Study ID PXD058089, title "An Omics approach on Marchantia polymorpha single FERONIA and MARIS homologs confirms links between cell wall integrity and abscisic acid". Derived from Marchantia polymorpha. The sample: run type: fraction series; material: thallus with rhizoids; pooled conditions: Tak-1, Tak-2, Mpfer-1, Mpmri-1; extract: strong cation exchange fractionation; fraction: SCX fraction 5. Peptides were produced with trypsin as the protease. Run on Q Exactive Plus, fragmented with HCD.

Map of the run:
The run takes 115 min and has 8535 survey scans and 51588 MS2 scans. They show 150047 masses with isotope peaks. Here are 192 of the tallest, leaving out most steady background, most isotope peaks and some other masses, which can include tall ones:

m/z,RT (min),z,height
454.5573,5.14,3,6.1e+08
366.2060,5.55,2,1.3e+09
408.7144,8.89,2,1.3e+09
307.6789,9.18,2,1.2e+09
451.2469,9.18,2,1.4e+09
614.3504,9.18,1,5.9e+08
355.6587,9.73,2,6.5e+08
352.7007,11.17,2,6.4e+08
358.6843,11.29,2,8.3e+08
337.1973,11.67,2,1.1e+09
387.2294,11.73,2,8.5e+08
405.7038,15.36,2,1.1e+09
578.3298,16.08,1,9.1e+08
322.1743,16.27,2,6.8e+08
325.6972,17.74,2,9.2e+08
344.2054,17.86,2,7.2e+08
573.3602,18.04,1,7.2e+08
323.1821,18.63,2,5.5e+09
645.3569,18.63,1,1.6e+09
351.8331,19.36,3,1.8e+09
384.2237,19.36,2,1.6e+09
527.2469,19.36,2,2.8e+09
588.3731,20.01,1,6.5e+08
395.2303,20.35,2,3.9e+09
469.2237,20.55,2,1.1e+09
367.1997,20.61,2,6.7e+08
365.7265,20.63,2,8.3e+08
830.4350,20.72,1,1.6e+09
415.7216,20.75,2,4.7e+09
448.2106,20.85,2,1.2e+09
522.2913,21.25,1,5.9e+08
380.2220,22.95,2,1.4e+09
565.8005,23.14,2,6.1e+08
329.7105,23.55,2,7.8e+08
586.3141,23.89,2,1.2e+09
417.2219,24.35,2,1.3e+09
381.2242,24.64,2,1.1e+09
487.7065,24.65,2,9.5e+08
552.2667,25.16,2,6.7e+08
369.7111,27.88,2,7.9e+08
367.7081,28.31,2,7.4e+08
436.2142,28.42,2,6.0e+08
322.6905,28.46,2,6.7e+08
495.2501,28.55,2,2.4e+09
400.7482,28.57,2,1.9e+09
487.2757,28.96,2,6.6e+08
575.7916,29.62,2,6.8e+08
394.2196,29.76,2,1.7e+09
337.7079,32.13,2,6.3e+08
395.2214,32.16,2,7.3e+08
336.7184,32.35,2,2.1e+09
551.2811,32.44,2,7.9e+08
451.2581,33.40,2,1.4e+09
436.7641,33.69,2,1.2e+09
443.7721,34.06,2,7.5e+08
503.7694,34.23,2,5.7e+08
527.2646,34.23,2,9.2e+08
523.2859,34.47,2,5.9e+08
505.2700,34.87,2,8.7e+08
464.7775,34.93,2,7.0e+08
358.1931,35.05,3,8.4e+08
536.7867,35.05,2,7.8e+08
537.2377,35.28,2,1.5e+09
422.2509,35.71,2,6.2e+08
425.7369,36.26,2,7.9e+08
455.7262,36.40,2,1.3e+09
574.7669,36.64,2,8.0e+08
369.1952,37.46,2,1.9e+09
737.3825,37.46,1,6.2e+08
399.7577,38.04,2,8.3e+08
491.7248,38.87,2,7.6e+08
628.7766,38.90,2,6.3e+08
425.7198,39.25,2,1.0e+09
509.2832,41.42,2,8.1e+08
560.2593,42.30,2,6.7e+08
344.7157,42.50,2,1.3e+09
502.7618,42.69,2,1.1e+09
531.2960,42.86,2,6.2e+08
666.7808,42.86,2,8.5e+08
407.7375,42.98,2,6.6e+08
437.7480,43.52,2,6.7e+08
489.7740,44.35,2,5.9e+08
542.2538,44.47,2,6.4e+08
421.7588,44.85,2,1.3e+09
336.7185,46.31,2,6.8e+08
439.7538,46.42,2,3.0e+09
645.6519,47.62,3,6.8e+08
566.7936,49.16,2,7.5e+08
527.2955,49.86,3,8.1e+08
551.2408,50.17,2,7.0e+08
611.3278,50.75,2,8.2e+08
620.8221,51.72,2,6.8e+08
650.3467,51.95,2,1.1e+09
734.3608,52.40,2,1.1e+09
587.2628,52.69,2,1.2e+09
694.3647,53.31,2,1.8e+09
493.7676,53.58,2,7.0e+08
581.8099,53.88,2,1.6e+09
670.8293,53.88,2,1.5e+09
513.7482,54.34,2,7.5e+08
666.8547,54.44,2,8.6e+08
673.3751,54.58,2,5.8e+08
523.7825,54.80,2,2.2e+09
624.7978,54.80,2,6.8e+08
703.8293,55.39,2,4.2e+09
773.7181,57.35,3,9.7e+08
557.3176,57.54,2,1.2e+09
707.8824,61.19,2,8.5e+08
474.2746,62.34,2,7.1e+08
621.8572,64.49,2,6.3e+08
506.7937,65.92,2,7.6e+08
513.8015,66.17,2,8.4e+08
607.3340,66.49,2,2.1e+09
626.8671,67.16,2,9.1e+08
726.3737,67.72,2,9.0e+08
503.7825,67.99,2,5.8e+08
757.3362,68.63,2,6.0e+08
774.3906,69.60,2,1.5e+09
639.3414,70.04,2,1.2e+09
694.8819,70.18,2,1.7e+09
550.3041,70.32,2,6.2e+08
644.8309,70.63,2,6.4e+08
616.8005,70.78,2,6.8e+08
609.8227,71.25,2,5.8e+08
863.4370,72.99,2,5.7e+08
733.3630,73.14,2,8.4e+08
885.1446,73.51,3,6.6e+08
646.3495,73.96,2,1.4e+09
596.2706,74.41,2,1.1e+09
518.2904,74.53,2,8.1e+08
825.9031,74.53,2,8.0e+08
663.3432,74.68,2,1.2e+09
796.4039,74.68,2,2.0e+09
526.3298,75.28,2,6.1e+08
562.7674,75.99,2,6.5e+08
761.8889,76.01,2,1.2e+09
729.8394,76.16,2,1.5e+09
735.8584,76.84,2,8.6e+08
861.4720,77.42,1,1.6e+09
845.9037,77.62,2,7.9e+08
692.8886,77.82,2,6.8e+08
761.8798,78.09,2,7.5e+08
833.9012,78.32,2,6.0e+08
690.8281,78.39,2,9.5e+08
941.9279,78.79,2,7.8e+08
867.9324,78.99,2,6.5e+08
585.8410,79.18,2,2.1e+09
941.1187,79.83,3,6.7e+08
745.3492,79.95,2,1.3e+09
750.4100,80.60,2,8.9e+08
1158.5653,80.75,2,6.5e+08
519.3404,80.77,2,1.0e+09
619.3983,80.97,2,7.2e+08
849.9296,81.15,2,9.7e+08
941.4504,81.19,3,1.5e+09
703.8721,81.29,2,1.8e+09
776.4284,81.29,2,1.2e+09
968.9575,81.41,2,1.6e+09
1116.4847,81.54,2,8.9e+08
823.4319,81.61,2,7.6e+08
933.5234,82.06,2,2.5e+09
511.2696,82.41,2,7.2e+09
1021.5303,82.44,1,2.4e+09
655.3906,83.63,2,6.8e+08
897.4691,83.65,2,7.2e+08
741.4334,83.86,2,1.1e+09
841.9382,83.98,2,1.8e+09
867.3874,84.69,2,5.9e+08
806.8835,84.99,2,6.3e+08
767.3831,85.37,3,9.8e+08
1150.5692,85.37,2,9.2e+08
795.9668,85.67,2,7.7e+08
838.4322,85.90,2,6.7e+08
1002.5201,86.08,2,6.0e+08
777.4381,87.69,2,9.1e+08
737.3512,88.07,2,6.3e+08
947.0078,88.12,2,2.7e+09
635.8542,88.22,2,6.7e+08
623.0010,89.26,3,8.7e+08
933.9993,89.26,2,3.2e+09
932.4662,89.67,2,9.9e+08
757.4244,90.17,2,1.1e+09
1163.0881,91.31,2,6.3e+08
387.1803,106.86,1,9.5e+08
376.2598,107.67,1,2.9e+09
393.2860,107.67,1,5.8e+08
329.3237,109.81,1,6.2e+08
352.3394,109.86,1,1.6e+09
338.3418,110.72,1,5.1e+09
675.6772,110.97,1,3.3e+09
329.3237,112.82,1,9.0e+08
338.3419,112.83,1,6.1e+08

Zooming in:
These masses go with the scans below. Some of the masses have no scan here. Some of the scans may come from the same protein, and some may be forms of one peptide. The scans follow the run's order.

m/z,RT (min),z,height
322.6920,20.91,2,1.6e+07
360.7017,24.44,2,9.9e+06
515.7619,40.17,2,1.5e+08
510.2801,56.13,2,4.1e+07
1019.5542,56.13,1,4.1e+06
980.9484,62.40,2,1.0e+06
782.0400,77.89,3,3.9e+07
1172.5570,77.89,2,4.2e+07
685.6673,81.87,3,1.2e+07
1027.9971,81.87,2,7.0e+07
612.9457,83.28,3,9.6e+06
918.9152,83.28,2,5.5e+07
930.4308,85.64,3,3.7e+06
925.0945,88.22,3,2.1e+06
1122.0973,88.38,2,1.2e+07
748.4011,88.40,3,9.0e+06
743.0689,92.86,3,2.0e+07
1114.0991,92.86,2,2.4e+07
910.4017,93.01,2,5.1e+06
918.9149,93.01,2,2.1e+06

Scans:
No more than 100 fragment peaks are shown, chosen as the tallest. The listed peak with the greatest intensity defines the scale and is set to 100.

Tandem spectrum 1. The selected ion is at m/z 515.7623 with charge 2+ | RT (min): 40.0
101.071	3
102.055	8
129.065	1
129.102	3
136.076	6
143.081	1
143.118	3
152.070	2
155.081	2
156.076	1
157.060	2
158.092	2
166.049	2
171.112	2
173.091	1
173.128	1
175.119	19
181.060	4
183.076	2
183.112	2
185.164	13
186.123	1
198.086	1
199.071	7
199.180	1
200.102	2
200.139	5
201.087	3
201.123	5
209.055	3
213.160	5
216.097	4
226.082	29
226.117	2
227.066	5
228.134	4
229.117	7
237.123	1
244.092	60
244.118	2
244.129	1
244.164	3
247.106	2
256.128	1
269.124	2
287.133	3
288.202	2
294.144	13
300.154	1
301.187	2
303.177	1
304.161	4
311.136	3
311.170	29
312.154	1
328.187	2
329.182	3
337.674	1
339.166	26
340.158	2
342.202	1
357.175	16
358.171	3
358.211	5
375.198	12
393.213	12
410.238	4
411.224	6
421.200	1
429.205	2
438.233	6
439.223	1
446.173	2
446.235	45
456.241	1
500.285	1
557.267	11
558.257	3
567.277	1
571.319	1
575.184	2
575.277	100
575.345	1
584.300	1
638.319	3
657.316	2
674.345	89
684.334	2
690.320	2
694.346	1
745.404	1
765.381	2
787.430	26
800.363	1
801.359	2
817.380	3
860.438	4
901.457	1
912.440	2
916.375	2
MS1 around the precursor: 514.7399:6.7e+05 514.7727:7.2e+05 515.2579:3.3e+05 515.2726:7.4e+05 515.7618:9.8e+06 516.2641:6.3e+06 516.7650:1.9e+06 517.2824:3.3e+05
Sequence: ENIVEAAER - confident
Protein: Aminotransferase class I/classII large domain-containing protein (AXG93_4472s1000, A0A176VK80)
Matched peaks:
575.277  y5
674.345  y6
244.092  b2
446.235  y4
226.082  b2-H2O
339.166  b3-H2O
787.430  y7
175.119  y1
357.175  b3
185.164  int. IV-CO
375.198  y3
557.267  y5-H2O
102.055  a1
229.117  int. VE
438.233  b4-H2O
227.066  b2-NH3
200.139  int. NI-CO
213.160  int. IV
201.123  int. VE-CO
304.161  y2
228.134  int. NI
216.097  a2
201.087  int. EA
358.171  y3-NH3
638.319  b6-H2O
287.133  y2-NH3
329.182  a3
158.092  y1-NH3
657.316  y6-NH3
183.076  int. EA-H2O
429.205  y4-NH3
300.154  int. VEA
173.091  int. EA-CO
337.674  y6^2+
342.202  int. IVE
456.241  b4
567.277  b5-H2O
143.081  int. AA

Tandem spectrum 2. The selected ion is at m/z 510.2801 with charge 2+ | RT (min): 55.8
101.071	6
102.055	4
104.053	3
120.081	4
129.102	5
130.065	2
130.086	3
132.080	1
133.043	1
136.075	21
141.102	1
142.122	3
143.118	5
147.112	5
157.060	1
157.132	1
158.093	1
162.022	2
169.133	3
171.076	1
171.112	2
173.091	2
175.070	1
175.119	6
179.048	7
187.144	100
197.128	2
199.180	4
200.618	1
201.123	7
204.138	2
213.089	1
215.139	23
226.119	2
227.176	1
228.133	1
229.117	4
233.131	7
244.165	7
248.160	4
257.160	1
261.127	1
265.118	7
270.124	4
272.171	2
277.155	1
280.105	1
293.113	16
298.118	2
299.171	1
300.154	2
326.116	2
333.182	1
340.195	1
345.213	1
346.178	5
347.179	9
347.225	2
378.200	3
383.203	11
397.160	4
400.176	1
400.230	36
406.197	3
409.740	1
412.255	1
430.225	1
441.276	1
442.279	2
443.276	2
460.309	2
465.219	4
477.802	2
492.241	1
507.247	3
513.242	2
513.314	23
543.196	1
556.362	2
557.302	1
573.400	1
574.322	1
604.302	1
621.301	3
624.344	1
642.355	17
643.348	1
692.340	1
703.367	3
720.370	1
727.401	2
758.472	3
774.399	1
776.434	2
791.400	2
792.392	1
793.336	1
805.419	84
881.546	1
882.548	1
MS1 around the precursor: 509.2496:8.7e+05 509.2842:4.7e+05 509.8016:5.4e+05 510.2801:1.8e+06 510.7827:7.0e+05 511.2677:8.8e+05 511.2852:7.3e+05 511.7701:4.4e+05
Sequence: TIYEIPGAR - confident
Protein: Aminotransferase class I/classII large domain-containing protein (AXG93_4472s1000, A0A176VK80)
Matched peaks:
187.144  a2
805.419  y7
400.230  y4
215.139  b2
513.314  y5
136.075  imm Y
642.355  y6
293.113  int. YE
383.203  y4-NH3
265.118  int. YE-CO
175.119  y1
102.055  imm E
378.200  b3
507.247  b4
406.197  int. IYE
197.128  b2-H2O
226.119  int. PGA
277.155  int. IY
774.399  b7
257.160  y5^2+
200.618  y4^2+
624.344  y6-H2O
158.093  y1-NH3

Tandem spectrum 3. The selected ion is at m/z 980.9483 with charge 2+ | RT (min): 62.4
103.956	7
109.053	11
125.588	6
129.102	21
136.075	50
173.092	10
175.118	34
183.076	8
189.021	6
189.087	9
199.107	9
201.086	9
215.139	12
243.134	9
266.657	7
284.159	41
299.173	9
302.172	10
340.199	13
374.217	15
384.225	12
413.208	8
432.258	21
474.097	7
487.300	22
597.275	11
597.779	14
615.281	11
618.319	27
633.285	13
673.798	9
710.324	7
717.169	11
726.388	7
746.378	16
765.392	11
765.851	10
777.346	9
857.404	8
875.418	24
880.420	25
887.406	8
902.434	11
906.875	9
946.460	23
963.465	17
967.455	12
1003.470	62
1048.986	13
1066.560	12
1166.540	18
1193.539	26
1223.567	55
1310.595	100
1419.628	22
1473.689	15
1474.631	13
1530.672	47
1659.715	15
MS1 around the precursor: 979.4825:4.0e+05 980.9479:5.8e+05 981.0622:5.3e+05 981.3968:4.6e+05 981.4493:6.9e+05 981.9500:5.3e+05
Sequence: STLEGYSGYGAEQGEGSLR - confident
Protein: Aminotransferase class I/classII large domain-containing protein (AXG93_4472s1000, A0A176VK80)
Matched peaks:
1310.595  y13
1003.470  y10
1223.567  y12
136.075  imm Y
1530.672  y15
284.159  b3-H2O
175.118  y1
618.319  y6
875.418  y8
946.460  y9
432.258  y4
1166.540  y11
746.378  y7
1659.715  y16
633.285  b6-H2O
215.139  int. TL
173.092  int. AE-CO
302.172  b3
765.851  y15^2+
201.086  int. AE
777.346  b8-H2O
243.134  int. LE
189.087  b2
183.076  int. AE-H2O
857.404  y8-H2O
413.208  b4-H2O

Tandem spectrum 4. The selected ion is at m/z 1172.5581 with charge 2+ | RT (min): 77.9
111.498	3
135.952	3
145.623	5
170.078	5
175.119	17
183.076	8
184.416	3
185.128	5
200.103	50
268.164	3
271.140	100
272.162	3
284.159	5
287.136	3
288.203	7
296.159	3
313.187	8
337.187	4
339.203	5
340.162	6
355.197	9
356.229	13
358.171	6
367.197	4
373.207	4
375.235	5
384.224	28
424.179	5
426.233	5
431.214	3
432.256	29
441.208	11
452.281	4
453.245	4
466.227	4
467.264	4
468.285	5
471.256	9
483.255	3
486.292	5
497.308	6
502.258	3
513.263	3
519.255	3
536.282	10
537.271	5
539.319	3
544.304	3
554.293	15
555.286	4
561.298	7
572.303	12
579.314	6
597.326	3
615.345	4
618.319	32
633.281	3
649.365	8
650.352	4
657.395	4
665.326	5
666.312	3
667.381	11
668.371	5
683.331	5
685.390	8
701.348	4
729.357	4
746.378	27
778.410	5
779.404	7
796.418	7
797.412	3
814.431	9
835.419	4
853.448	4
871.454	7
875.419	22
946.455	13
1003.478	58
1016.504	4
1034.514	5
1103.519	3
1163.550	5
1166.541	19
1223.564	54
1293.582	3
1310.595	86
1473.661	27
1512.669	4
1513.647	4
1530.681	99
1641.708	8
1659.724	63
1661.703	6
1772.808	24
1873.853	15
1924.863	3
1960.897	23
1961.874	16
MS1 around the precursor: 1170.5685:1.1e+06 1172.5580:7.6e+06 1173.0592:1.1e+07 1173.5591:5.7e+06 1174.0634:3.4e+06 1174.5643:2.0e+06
Against scan 3, this peptide measures about 383.22 Da heavier. Recurring here: scan 3's y8, y9, y10, y11, y12, y13, y15 and y16. Moved by the same mass: that scan's b2 to 572.303 (b6 here), b3 to 685.390 (b7 here).
Sequence: AQALSTLEGYSGYGAEQGEGSLR - confident
Protein: Aminotransferase class I/classII large domain-containing protein (AXG93_4472s1000, A0A176VK80)
Matched peaks:
271.140  b3
1530.681  y15
1310.595  y13
1659.724  y16
1003.478  y10
1223.564  y12
200.103  b2
618.319  y6
432.256  y4
384.224  b4
746.378  y7
1473.661  y14
1772.808  y17
1960.897  y19
875.419  y8
1166.541  y11
175.119  y1
1873.853  y18
554.293  b6-H2O
946.455  y9
356.229  a4
572.303  b6
667.381  b7-H2O
814.431  b8
471.256  b5
685.390  b7
183.076  b2-NH3
313.187  int. QAL
1641.708  y16-H2O
871.454  b9
796.418  b8-H2O
288.203  y2
561.298  y5
1163.550  precursor-H2O^2+
1034.514  b10
375.235  y3
185.128  int. AL
367.197  b4-NH3
1016.504  b10-H2O
729.357  y7-NH3
657.395  a7
1512.669  y15-H2O
373.207  int. ALST
453.245  b5-H2O
853.448  b9-H2O
1513.647  y15-NH3
431.214  int. STLE
272.162  int. ALS

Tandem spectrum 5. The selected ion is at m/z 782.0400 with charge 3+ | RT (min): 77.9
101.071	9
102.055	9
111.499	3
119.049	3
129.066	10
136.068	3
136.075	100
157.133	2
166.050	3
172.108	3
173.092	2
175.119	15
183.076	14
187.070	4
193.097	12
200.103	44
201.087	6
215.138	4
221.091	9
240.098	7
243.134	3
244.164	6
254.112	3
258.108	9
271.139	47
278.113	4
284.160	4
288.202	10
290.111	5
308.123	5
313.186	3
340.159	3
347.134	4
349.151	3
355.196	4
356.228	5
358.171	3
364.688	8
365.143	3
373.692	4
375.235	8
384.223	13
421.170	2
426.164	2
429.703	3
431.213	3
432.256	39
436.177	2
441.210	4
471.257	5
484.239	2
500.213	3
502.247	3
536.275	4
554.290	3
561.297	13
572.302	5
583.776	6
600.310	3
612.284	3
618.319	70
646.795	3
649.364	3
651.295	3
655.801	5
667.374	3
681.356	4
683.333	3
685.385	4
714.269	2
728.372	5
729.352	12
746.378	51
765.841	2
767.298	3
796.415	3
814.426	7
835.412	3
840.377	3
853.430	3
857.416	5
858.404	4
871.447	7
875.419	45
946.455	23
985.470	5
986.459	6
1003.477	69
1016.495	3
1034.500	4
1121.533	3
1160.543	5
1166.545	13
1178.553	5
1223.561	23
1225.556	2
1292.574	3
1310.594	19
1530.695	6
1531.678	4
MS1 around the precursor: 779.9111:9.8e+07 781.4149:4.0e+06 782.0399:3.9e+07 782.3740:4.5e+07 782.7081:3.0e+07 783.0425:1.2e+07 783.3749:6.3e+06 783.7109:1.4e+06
Same neutral mass as scan 4, in a different charge state and at about the same time. The peaks in common include that scan's y6, y7, y8, y9, y10, y11, y12 and y13.
Sequence: AQALSTLEGYSGYGAEQGEGSLR - confident
Protein: Aminotransferase class I/classII large domain-containing protein (AXG93_4472s1000, A0A176VK80)
Matched peaks:
136.075  imm Y
618.319  y6
1003.477  y10
746.378  y7
271.139  b3
875.419  y8
200.103  b2
432.256  y4
1223.561  y12
946.455  y9
1310.594  y13
175.119  y1
183.076  b2-NH3
561.297  y5
1166.545  y11
384.223  b4
193.097  int. GY-CO
729.352  y7-NH3
129.066  int. GA
288.202  y2
221.091  int. GY
101.071  imm Q
102.055  imm E
258.108  int. EQ
364.688  y7-H2O^2+
375.235  y3
240.098  int. EQ-H2O
871.447  b9
814.426  b8
986.459  y10-NH3
583.776  y11^2+
201.087  int. AE
308.123  int. GYS
471.257  b5
985.470  y10-H2O
356.228  a4
728.372  y7-H2O
857.416  y8-H2O
290.111  int. GYS-H2O
572.302  b6
655.801  y13^2+
278.113  int. GYG
187.070  int. EG
215.138  int. TL
373.692  y7^2+
685.385  b7
667.374  b7-H2O
554.290  b6-H2O
365.143  int. GYSG
1016.495  b10-H2O
1292.574  y13-H2O
243.134  int. LE
313.186  int. QAL
431.213  int. STLE
796.415  b8-H2O
600.310  y6-H2O
349.151  int. GYGA
429.703  y8-NH3^2+
612.284  y12^2+
646.795  y13-H2O^2+
172.108  a2
502.247  y10^2+
254.112  b3-NH3
173.092  int. AE-CO
765.841  y15^2+
421.170  int. YGAE

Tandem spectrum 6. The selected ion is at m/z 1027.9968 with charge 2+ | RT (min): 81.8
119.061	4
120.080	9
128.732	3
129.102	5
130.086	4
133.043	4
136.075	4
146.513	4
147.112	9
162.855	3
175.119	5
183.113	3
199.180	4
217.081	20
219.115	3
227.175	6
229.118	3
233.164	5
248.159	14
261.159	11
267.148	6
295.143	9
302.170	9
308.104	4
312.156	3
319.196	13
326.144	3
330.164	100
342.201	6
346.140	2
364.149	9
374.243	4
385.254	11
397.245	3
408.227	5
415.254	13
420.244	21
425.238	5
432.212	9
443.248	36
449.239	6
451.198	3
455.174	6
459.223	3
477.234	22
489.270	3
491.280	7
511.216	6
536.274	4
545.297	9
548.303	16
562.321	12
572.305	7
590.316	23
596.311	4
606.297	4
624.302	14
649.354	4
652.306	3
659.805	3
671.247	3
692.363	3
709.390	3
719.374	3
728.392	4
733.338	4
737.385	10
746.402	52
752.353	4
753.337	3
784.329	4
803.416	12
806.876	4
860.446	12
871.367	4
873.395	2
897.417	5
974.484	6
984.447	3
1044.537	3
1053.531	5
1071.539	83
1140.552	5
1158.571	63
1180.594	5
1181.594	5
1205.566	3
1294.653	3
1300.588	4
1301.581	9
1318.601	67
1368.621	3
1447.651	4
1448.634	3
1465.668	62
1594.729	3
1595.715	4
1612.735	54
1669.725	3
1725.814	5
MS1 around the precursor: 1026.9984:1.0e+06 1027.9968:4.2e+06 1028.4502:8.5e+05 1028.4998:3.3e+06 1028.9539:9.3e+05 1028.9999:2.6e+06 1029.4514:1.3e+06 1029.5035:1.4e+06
Sequence: TDIIFFC(+57.02)SPNNPTGATATK - confident
Protein: Aminotransferase class I/classII large domain-containing protein (AXG93_4472s1000, A0A176VK80)
Matched peaks:
330.164  b3
1071.539  y11
1318.601  y13
1158.571  y12
1465.668  y14
1612.735  y15
746.402  y8
443.248  b4
590.316  b5
420.244  y4
217.081  b2
548.303  y6
248.159  y2
319.196  y3
415.254  a4
860.446  y9
562.321  a5
261.159  int. IF
737.385  b6
120.080  imm F
1301.581  y13-NH3
302.170  a3
147.112  y1
295.143  int. FF
572.305  b5-H2O
491.280  y5
227.175  int. II
267.148  int. FF-CO
455.174  int. FFC(+57.02)
342.201  int. DII
974.484  y10
129.102  y1-H2O
1140.552  y12-H2O
1725.814  y16
233.164  int. IF-CO
425.238  b4-H2O
897.417  b7
1053.531  y11-H2O
408.227  int. IFF
374.243  int. IIF
728.392  y8-H2O
806.876  y15^2+
733.338  y14^2+
1595.715  y15-NH3
308.104  int. FC(+57.02)
130.086  y1-NH3
649.354  y7
133.043  imm C(cam)
536.274  y11^2+
1447.651  y14-H2O
199.180  int. II-CO
1300.588  y13-H2O
984.447  b8
1448.634  y14-NH3
489.270  int. DIIF
719.374  b6-H2O
1594.729  y15-H2O
709.390  a6
312.156  b3-H2O
659.805  y13^2+
229.118  int. DI
326.144  int. PNN

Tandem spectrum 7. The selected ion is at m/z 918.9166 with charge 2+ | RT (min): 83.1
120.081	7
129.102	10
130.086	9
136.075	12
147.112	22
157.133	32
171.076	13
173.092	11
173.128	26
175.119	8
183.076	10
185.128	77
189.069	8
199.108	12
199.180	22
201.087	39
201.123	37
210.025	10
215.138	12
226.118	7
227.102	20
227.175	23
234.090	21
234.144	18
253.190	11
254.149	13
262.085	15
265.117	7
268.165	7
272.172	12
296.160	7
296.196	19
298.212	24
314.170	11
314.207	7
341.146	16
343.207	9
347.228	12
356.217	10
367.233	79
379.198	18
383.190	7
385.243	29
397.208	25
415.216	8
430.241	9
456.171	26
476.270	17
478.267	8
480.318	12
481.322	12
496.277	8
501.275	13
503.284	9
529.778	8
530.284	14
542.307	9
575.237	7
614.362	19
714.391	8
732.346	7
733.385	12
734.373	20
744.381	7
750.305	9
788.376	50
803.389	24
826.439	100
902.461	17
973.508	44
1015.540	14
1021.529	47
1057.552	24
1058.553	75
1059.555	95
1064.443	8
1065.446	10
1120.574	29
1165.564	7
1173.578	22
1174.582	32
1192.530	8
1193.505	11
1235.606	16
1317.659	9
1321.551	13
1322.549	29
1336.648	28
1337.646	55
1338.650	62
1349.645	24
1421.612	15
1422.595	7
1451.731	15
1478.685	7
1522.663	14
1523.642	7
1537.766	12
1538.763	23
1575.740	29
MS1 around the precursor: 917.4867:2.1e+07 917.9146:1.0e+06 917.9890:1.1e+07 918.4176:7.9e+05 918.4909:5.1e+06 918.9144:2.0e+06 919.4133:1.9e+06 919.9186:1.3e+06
Sequence: C(+57.02)TPENDFFPDLASAPR - confident
Protein: Aminotransferase class I/classII large domain-containing protein (AXG93_4472s1000, A0A176VK80)
Matched peaks:
826.439  y8
788.376  y14^2+
973.508  y9
1575.740  y14
1120.574  y10
456.171  int. PEND
397.208  int. PDLA
1349.645  y12
234.090  a2
614.362  y6
341.146  int. PEN
1235.606  y11
262.085  b2
501.275  y5
272.172  y2
750.305  int. PENDFF
430.241  y4
343.207  y3
175.119  y1
1478.685  y13
120.081  imm F

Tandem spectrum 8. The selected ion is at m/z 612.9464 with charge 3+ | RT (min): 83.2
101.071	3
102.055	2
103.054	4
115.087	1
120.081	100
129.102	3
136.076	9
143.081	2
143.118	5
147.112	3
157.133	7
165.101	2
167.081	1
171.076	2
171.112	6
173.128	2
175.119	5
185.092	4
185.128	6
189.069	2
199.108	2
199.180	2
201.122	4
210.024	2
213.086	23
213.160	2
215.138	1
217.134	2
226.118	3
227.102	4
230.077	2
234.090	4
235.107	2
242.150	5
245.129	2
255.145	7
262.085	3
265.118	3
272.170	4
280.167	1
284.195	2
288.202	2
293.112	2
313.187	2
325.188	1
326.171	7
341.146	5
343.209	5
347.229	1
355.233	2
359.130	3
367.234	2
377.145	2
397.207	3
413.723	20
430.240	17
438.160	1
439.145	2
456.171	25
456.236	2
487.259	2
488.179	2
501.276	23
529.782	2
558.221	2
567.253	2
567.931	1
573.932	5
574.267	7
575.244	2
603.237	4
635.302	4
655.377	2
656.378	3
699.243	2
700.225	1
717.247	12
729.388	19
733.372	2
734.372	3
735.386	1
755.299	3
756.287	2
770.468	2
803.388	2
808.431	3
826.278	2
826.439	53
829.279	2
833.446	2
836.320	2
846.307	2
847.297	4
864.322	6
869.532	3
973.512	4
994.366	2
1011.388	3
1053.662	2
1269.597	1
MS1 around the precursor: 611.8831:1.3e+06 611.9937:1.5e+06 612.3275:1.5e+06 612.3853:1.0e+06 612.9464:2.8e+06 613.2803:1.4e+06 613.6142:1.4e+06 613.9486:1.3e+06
Same neutral mass as scan 7, at another charge and at about the same time. The peaks in common include that scan's b2, y1, y2, y3, y4, y5, y8 and y9.
Sequence: C(+57.02)TPENDFFPDLASAPR - confident
Protein: Aminotransferase class I/classII large domain-containing protein (AXG93_4472s1000, A0A176VK80)
Matched peaks:
120.081  imm F
826.439  y8
456.171  int. PEND
501.276  y5
213.086  int. PD
413.723  y8^2+
729.388  y7
430.240  y4
717.247  b6
326.171  int. PDL
255.145  y2-NH3
157.133  int. LA-CO
185.128  int. LA
864.322  b7
171.112  int. TP-CO
341.146  int. PEN
175.119  y1
343.209  y3
272.170  y2
185.092  int. PD-CO
234.090  a2
973.512  y9
227.102  int. PE
603.237  int. PENDF
847.297  b7-NH3
808.431  y8-H2O
397.207  int. PDLA
1011.388  b8
262.085  b2
487.259  y9^2+
217.134  int. FP-CO
488.179  b4
846.307  b7-H2O
199.108  int. TP
377.145  int. NDF
245.129  int. FP
102.055  imm E
699.243  b6-H2O
836.320  a7
994.366  b8-NH3
230.077  int. ND
700.225  b6-NH3

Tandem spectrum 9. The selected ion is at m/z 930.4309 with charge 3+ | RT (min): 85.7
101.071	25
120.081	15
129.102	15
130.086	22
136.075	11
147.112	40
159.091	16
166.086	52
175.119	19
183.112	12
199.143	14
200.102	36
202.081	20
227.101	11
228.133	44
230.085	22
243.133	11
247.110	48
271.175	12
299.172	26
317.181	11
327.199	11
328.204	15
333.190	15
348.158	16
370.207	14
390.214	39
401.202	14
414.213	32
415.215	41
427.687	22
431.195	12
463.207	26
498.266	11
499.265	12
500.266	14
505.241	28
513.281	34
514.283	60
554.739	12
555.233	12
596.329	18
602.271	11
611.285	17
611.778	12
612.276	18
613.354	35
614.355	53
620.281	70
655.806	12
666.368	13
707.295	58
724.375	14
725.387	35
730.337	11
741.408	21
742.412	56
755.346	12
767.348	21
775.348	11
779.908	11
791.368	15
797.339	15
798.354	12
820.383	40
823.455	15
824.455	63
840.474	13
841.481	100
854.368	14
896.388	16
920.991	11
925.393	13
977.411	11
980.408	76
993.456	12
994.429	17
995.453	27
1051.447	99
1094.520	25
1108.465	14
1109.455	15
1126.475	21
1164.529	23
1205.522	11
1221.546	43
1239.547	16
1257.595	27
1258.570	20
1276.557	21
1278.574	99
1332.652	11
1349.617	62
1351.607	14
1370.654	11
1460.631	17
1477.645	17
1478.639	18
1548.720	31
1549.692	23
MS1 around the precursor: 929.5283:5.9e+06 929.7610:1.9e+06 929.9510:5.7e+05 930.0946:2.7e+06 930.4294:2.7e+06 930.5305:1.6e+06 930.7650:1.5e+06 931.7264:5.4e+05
Sequence: VM(+15.99)TTSFNGASNIAQAGGLAC(+57.02)LSDDGWK isolated at M+2 - confident
Protein: Aminotransferase class I/classII large domain-containing protein (AXG93_4472s1000, A0A176VK80)
Matched peaks:
1051.447  y9
1278.574  y12
980.408  y8
1349.617  y13
707.295  y6
247.110  b2
228.133  int. GGL
1221.546  y11
147.112  y1
820.383  y7
390.214  y3
1548.720  y15
505.241  y4
299.172  int. NIA
101.071  imm Q
1164.529  y10
1549.692  b16-NH3
130.086  y1-NH3
1126.475  b11
1478.639  y14 M+1
994.429  b10-H2O
1477.645  y14
611.285  y11^2+
1460.631  y14-NH3
348.158  b3
159.091  imm W
1239.547  b12
129.102  y1-H2O
120.081  imm F
1109.455  b11-NH3
333.190  y2
797.339  b7
1108.465  b11-H2O
854.368  b8
925.393  b9
431.195  b4-H2O
183.112  b2-CH4SO
602.271  y11-H2O^2+
730.337  y14-H2O^2+

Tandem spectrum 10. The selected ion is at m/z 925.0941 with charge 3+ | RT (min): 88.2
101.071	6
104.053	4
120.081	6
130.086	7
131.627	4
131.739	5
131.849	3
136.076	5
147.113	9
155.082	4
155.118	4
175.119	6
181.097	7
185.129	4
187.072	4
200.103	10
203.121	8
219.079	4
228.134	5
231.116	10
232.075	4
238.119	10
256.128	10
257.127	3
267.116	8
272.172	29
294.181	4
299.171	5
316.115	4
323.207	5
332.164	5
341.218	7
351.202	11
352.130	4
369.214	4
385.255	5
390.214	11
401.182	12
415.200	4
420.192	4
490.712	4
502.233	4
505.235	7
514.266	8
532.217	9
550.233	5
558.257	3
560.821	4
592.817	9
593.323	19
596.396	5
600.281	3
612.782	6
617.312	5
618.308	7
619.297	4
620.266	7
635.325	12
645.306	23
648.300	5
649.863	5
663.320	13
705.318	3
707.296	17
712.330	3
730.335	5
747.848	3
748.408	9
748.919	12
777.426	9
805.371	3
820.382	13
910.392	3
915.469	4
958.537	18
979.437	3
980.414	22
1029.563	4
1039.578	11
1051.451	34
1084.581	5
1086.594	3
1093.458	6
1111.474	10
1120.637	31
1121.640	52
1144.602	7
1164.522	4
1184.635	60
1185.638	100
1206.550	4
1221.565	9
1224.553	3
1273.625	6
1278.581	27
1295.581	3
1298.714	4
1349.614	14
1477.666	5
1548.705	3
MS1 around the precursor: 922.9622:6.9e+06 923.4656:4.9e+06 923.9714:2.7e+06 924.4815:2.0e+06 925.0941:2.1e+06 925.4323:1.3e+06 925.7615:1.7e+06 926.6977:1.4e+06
Sequence: VMTTSFN(+0.98)GASNIAQAGGLAC(+57.02)LSDDGWK isolated at M+1 - probable
Protein: Aminotransferase class I/classII large domain-containing protein (AXG93_4472s1000, A0A176VK80)
Matched peaks:
1051.451  y9
1278.581  y12
980.414  y8
707.296  y6
1349.614  y13
820.382  y7
390.214  y3
231.116  b2
1111.474  b11
1221.565  y11
147.113  y1
203.121  a2
505.235  y4
620.266  y5
130.086  y1-NH3
101.071  imm Q
120.081  imm F
1093.458  b11-H2O
730.335  y14-H2O^2+
299.171  int. NIA
228.134  int. GGL
1477.666  y14
332.164  b3
104.053  imm M
1164.522  y10
502.233  b5-H2O
415.200  b4-H2O
490.712  y8^2+
1206.550  b12-H2O
1295.581  b13
910.392  b9
1224.553  b12
1548.705  y15

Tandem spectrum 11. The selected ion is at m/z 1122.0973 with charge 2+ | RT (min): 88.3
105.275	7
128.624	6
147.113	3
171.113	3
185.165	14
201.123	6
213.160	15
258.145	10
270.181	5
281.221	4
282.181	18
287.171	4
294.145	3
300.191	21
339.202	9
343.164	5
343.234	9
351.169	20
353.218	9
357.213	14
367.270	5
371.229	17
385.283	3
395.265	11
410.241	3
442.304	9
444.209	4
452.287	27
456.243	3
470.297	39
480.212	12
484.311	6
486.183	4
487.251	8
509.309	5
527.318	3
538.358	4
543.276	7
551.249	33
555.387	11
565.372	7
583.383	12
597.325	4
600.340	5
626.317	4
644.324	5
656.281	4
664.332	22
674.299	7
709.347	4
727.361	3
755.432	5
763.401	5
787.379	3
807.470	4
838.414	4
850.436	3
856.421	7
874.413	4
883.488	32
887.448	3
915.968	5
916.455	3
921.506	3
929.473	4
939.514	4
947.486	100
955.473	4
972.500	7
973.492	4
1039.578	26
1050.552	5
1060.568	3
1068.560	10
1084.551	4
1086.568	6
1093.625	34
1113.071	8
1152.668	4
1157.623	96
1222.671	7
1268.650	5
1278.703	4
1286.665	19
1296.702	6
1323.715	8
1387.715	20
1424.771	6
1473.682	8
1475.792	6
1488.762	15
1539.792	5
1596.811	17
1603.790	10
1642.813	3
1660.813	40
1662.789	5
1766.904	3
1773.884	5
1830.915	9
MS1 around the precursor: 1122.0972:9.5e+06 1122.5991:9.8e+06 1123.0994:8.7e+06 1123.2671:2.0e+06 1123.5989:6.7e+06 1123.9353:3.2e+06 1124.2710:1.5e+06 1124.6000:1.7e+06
Sequence: VISLGIGDTTEPIPSVIAEGM(+15.99)K - confident
Protein: Aminotransferase class I/classII large domain-containing protein (AXG93_4472s1000, A0A176VK80)
Matched peaks:
947.486  y9
1157.623  y11
1660.813  y16
470.297  b5
1093.625  y11-CH4SO
551.249  y5
883.488  y9-CH4SO
452.287  b5-H2O
664.332  y6
300.191  b3
351.169  y3
1387.715  y13
1286.665  y12
282.181  b3-H2O
371.229  int. ISLG
1596.811  y16-CH4SO
213.160  b2
1488.762  y14
185.165  a2
480.212  y4
583.383  b6
395.265  b4-H2O
555.387  a6
1068.560  b11-H2O
258.145  int. SLG
1603.790  y15
442.304  a5
1830.915  y18
487.251  y5-CH4SO
1323.715  y13-CH4SO
565.372  b6-H2O
1222.671  y12-CH4SO
972.500  y19^2+
1296.702  b13
201.123  int. IS
1424.771  y14-CH4SO
1086.568  b11
763.401  y7
1268.650  y12-H2O
755.432  b8
1539.792  y15-CH4SO
1773.884  y17
915.968  y18^2+
597.325  int. PSVIAE
929.473  y9-H2O
1278.703  b13-H2O
287.171  y3-CH4SO
939.514  b10-H2O
1766.904  y18-CH4SO
1060.568  y10
171.113  int. LG
850.436  y8
294.145  y2
147.113  y1
887.448  y17^2+

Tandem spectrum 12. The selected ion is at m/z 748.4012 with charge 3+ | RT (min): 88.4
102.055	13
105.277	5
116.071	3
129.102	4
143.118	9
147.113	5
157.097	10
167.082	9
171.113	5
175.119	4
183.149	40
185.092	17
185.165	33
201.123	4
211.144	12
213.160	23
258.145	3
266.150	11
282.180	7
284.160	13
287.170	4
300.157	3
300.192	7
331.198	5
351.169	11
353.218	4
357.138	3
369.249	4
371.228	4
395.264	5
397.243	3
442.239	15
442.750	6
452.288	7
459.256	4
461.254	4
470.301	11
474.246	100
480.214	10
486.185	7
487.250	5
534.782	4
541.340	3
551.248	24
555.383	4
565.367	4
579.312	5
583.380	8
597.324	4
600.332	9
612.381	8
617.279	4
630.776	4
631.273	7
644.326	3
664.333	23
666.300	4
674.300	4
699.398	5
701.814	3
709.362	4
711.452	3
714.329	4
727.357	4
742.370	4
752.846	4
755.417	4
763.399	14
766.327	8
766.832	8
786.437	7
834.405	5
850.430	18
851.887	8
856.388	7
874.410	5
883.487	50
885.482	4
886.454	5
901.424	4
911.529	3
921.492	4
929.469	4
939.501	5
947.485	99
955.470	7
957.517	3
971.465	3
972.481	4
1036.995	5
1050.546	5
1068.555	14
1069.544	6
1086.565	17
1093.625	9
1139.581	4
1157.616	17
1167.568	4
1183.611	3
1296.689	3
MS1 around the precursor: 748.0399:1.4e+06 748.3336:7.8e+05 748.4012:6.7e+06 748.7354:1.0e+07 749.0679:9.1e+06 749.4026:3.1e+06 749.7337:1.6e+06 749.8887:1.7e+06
Same neutral mass as scan 11, in a different charge state and at about the same time. The peaks in common include that scan's y3, y4, y5, y6, y7, y8, y9 and y11.
Sequence: VISLGIGDTTEPIPSVIAEGM(+15.99)K - confident
Protein: Aminotransferase class I/classII large domain-containing protein (AXG93_4472s1000, A0A176VK80)
Matched peaks:
474.246  y9^2+
947.485  y9
883.487  y9-CH4SO
183.149  int. PI-CO
185.165  a2
551.248  y5
213.160  b2
664.333  y6
850.430  y8
185.092  int. PS
1086.565  b11
1157.616  y11
1068.555  b11-H2O
763.399  y7
102.055  imm E
284.160  int. PSV
211.144  int. PI
351.169  y3
266.150  int. PSV-H2O
470.301  b5
480.214  y4
157.097  int. PS-CO
167.082  int. PS-H2O
600.332  y6-CH4SO
1093.625  y11-CH4SO
143.118  int. LG-CO
583.380  b6
786.437  y8-CH4SO
452.288  b5-H2O
300.192  b3
282.180  b3-H2O
699.398  y7-CH4SO
487.250  y5-CH4SO
171.113  int. LG
939.501  b10-H2O
395.264  b4-H2O
579.312  y11^2+
147.113  y1
929.469  y9-H2O
371.228  int. ISLG
129.102  y1-H2O
201.123  int. IS
565.367  b6-H2O
555.383  a6
287.170  y3-CH4SO
597.324  int. PSVIAE
1296.689  b13
397.243  int. IPSV
957.517  b10
258.145  int. SLG
1183.611  b12

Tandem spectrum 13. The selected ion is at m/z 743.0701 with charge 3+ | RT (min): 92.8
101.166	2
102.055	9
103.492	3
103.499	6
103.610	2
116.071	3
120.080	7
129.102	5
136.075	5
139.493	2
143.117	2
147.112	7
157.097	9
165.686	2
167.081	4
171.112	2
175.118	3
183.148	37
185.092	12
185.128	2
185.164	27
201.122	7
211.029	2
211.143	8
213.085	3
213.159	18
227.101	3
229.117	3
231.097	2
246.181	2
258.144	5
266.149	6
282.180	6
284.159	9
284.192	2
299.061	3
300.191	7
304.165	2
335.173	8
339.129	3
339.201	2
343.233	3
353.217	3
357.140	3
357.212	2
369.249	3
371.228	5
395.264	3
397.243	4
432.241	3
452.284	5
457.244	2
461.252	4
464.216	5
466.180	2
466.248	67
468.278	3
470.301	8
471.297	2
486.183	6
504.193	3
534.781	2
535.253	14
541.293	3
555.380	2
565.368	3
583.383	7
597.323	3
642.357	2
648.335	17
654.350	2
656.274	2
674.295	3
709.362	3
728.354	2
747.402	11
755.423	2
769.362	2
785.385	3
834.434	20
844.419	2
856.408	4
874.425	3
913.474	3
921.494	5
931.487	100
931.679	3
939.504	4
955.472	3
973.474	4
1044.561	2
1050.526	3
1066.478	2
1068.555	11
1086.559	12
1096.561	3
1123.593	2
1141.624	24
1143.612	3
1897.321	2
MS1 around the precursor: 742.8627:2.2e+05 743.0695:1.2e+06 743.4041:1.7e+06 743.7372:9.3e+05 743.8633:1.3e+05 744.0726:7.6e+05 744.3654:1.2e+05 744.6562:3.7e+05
Against scan 11, this peptide measures about 15.99 Da lighter. Recurring here: scan 11's b2, b3, b5, b6, b8, b11 and y1. Shifted by that mass: that scan's y3 to 335.173, y4 to 464.216, y5 to 535.253, y6 to 648.335, y7 to 747.402.
Sequence: VISLGIGDTTEPIPSVIAEGMK - confident
Protein: Aminotransferase class I/classII large domain-containing protein (AXG93_4472s1000, A0A176VK80)
Matched peaks:
931.487  y9
466.248  y9^2+
183.148  int. PI-CO
185.164  a2
1141.624  y11
834.434  y8
213.159  b2
648.335  y6
535.253  y5
185.092  int. PS
1086.559  b11
747.402  y7
1068.555  b11-H2O
157.097  int. PS-CO
284.159  int. PSV
102.055  imm E
211.143  int. PI
335.173  y3
470.301  b5
300.191  b3
583.383  b6
147.112  y1
201.122  int. IS
266.149  int. PSV-H2O
282.180  b3-H2O
452.284  b5-H2O
464.216  y4
129.102  y1-H2O
371.228  int. ISLG
258.144  int. SLG
167.081  int. PS-H2O
397.243  int. IPSV
939.504  b10-H2O
395.264  b4-H2O
913.474  y9-H2O
565.368  b6-H2O
597.323  int. PSVIAE
213.085  int. TE-H2O
785.385  y15-H2O^2+
468.278  int. PSVIA
227.101  int. EP
457.244  y9-H2O^2+
555.380  a6
171.112  int. LG
231.097  int. TE
143.117  int. LG-CO
755.423  b8
1044.561  y10
185.128  int. IA

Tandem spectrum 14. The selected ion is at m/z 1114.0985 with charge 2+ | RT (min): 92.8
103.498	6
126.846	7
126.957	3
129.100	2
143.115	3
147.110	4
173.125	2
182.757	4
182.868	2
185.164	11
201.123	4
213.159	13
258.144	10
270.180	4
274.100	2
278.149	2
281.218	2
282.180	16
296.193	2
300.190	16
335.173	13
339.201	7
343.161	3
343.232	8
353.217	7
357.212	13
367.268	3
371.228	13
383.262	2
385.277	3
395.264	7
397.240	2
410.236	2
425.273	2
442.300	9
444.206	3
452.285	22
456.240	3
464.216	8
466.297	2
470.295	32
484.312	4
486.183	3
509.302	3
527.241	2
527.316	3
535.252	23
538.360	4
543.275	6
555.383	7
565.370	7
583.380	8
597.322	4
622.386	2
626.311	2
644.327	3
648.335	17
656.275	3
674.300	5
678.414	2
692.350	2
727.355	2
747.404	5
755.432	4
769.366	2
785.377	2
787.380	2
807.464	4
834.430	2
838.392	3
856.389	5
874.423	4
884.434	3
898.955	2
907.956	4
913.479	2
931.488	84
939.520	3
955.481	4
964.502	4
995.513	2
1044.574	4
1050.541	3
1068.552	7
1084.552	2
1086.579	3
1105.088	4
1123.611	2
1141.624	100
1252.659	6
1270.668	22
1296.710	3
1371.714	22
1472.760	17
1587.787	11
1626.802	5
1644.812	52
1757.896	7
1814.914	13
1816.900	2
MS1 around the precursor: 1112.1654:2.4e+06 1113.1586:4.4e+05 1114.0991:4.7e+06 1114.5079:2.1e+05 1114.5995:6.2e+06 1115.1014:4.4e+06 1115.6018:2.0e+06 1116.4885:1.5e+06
Same neutral mass as scan 13, at another charge and at about the same time. The peaks in common include that scan's y4, y5, y6, y7, y8, y9, y10 and y11.
Sequence: VISLGIGDTTEPIPSVIAEGMK - confident
Protein: Aminotransferase class I/classII large domain-containing protein (AXG93_4472s1000, A0A176VK80)
Matched peaks:
1141.624  y11
931.488  y9
1644.812  y16
470.295  b5
535.252  y5
452.285  b5-H2O
1270.668  y12
1371.714  y13
648.335  y6
1472.760  y14
300.190  b3
282.180  b3-H2O
1814.914  y18
371.228  int. ISLG
335.173  y3
213.159  b2
185.164  a2
1587.787  y15
258.144  int. SLG
442.300  a5
583.380  b6
464.216  y4
565.370  b6-H2O
1068.552  b11-H2O
395.264  b4-H2O
555.383  a6
1757.896  y17
1252.659  y12-H2O
747.404  y7
1626.802  y16-H2O
201.123  int. IS
964.502  y19^2+
907.956  y18^2+
1105.088  precursor-H2O^2+
1044.574  y10
597.322  int. PSVIAE
755.432  b8
343.161  int. GIGD
1296.710  b13
274.100  int. GDT
1123.611  y11-H2O
913.479  y9-H2O
397.240  int. IPSV
834.430  y8
898.955  y18-H2O^2+
622.386  b7-H2O
278.149  y2

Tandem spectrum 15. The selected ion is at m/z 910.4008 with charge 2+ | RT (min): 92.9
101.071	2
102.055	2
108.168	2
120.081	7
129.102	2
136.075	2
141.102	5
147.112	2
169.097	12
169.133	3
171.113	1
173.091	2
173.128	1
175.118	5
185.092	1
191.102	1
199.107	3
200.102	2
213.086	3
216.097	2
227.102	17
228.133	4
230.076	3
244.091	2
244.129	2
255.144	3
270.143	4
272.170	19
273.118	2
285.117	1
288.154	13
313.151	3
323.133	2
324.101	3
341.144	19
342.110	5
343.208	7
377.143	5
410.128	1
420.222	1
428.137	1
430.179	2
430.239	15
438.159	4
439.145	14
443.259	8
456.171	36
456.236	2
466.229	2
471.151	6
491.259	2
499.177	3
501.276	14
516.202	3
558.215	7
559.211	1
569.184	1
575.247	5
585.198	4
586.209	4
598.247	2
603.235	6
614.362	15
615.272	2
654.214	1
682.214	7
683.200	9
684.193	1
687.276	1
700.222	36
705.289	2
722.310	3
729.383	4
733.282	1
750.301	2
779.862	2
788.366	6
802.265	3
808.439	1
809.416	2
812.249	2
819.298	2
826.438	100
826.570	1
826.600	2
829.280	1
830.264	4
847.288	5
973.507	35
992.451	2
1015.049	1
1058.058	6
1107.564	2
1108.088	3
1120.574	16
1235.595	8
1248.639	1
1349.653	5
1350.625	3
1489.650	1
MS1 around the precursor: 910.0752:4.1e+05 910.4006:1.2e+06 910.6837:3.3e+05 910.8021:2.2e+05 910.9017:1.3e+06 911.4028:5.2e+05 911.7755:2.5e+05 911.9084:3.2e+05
Relative to scan 8, the neutral mass is about 17.03 Da lighter. Shared peaks include that scan's y1, y2, y3, y4, y5, y7, y8 and y9. Moved by the same mass: scan 8's b4 to 471.151, b6 to 700.222, b7 to 847.288.
Sequence: C(+39.99)TPENDFFPDLASAPR - likely
Protein: Aminotransferase class I/classII large domain-containing protein (AXG93_4472s1000, A0A176VK80), if the peptide is right
Matched peaks:
826.438  y8
700.222  b6
456.171  int. PEND
973.507  y9
341.144  int. PEN
272.170  y2
227.102  int. PE
1120.574  y10
614.362  y6
430.239  y4
501.276  y5
169.097  int. AP
683.200  b6-NH3
1235.595  y11
343.208  y3
682.214  b6-H2O
120.081  imm F
603.235  int. PENDF
788.366  y14^2+
471.151  b4
847.288  b7
377.143  int. NDF
141.102  int. AP-CO
175.118  y1
1349.653  y12
342.110  b3
830.264  b7-NH3
585.198  b5
729.383  y7
199.107  int. TP
213.086  int. PD
230.076  int. ND
255.144  y2-NH3
324.101  b3-H2O
819.298  a7
750.301  int. PENDFF
244.091  int. EN
102.055  imm E
779.862  y14-NH3^2+
809.416  y8-NH3
323.133  int. PEN-H2O
216.097  int. EN-CO
829.280  b7-H2O
185.092  int. PD-CO
171.113  int. TP-CO

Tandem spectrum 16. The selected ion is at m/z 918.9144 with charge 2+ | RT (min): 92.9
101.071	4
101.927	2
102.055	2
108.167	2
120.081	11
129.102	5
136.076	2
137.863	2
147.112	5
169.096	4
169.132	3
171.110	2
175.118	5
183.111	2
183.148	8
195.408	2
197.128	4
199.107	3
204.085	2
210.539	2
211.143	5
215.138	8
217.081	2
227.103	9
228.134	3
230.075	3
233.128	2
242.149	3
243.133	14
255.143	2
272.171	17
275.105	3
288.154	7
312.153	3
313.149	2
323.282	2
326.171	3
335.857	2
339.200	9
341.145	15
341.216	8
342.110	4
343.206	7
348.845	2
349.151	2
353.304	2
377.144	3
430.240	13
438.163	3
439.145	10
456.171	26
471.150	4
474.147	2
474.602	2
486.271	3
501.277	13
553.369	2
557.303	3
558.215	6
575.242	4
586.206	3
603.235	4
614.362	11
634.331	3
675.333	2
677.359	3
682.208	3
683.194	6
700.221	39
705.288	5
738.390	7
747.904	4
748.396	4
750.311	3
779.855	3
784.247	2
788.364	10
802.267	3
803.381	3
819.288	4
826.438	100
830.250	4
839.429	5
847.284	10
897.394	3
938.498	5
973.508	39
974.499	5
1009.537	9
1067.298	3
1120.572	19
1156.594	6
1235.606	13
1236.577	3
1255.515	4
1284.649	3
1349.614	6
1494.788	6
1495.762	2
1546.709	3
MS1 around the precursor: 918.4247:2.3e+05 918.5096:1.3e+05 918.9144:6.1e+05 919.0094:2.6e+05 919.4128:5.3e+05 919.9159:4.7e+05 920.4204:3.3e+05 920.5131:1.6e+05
The same neutral mass as scan 8, at another charge, but 10 min later. The peaks in common include scan 8's y1, y2, y3, y4, y5, y8 and y9.
Sequence: C(+57.02)TPENDFFPDLASAPR - confident
Protein: Aminotransferase class I/classII large domain-containing protein (AXG93_4472s1000, A0A176VK80)
Matched peaks:
826.438  y8
973.508  y9
700.221  b6-NH3
456.171  int. PEND
1120.572  y10
272.171  y2
341.145  int. PEN
430.240  y4
501.277  y5
1235.606  y11
120.081  imm F
614.362  y6
788.364  y14^2+
847.284  b7-NH3
227.103  int. PE
343.206  y3
175.118  y1
169.096  int. AP
603.235  int. PENDF
779.855  y14-NH3^2+
377.144  int. NDF
750.311  int. PENDFF
199.107  int. TP
230.075  int. ND
326.171  int. PDL
255.143  y2-NH3
675.333  y12^2+
102.055  imm E

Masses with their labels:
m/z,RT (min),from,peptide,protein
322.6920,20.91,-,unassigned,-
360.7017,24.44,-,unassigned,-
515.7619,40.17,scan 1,ENIVEAAER,Aminotransferase class I/classII large domain-containing protein (A0A176VK80)
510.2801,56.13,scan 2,TIYEIPGAR,Aminotransferase class I/classII large domain-containing protein (A0A176VK80)
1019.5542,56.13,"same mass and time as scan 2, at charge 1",TIYEIPGAR,Aminotransferase class I/classII large domain-containing protein (A0A176VK80)
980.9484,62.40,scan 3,STLEGYSGYGAEQGEGSLR,Aminotransferase class I/classII large domain-containing protein (A0A176VK80)
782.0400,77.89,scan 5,AQALSTLEGYSGYGAEQGEGSLR,Aminotransferase class I/classII large domain-containing protein (A0A176VK80)
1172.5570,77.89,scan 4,AQALSTLEGYSGYGAEQGEGSLR,Aminotransferase class I/classII large domain-containing protein (A0A176VK80)
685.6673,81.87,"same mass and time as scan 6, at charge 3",TDIIFFC(+57.02)SPNNPTGATATK,Aminotransferase class I/classII large domain-containing protein (A0A176VK80)
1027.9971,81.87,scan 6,TDIIFFC(+57.02)SPNNPTGATATK,Aminotransferase class I/classII large domain-containing protein (A0A176VK80)
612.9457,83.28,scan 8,C(+57.02)TPENDFFPDLASAPR,Aminotransferase class I/classII large domain-containing protein (A0A176VK80)
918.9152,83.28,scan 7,C(+57.02)TPENDFFPDLASAPR,Aminotransferase class I/classII large domain-containing protein (A0A176VK80)
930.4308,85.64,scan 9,VM(+15.99)TTSFNGASNIAQAGGLAC(+57.02)LSDDGWK isolated at M+2,Aminotransferase class I/classII large domain-containing protein (A0A176VK80)
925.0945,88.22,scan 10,VMTTSFN(+0.98)GASNIAQAGGLAC(+57.02)LSDDGWK isolated at M+1,Aminotransferase class I/classII large domain-containing protein (A0A176VK80)
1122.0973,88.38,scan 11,VISLGIGDTTEPIPSVIAEGM(+15.99)K,Aminotransferase class I/classII large domain-containing protein (A0A176VK80)
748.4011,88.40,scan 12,VISLGIGDTTEPIPSVIAEGM(+15.99)K,Aminotransferase class I/classII large domain-containing protein (A0A176VK80)
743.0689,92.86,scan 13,VISLGIGDTTEPIPSVIAEGMK,Aminotransferase class I/classII large domain-containing protein (A0A176VK80)
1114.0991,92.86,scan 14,VISLGIGDTTEPIPSVIAEGMK,Aminotransferase class I/classII large domain-containing protein (A0A176VK80)
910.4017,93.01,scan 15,C(+39.99)TPENDFFPDLASAPR (uncertain),"Aminotransferase class I/classII large domain-containing protein (A0A176VK80), if the peptide is right"
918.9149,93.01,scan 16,C(+57.02)TPENDFFPDLASAPR,Aminotransferase class I/classII large domain-containing protein (A0A176VK80)

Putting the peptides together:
- Scans 1, 2, 3, 4, 5, 6, 7, 8, 9, 10, 11, 12, 13, 14 and 16: 8 peptides of Aminotransferase class I/classII large domain-containing protein (AXG93_4472s1000, A0A176VK80). These scans cover residues 103-124, 127-149, 231-265, 299-307, 351-377 and 460-468 of its 474 residues. Scan 15 may belong here too.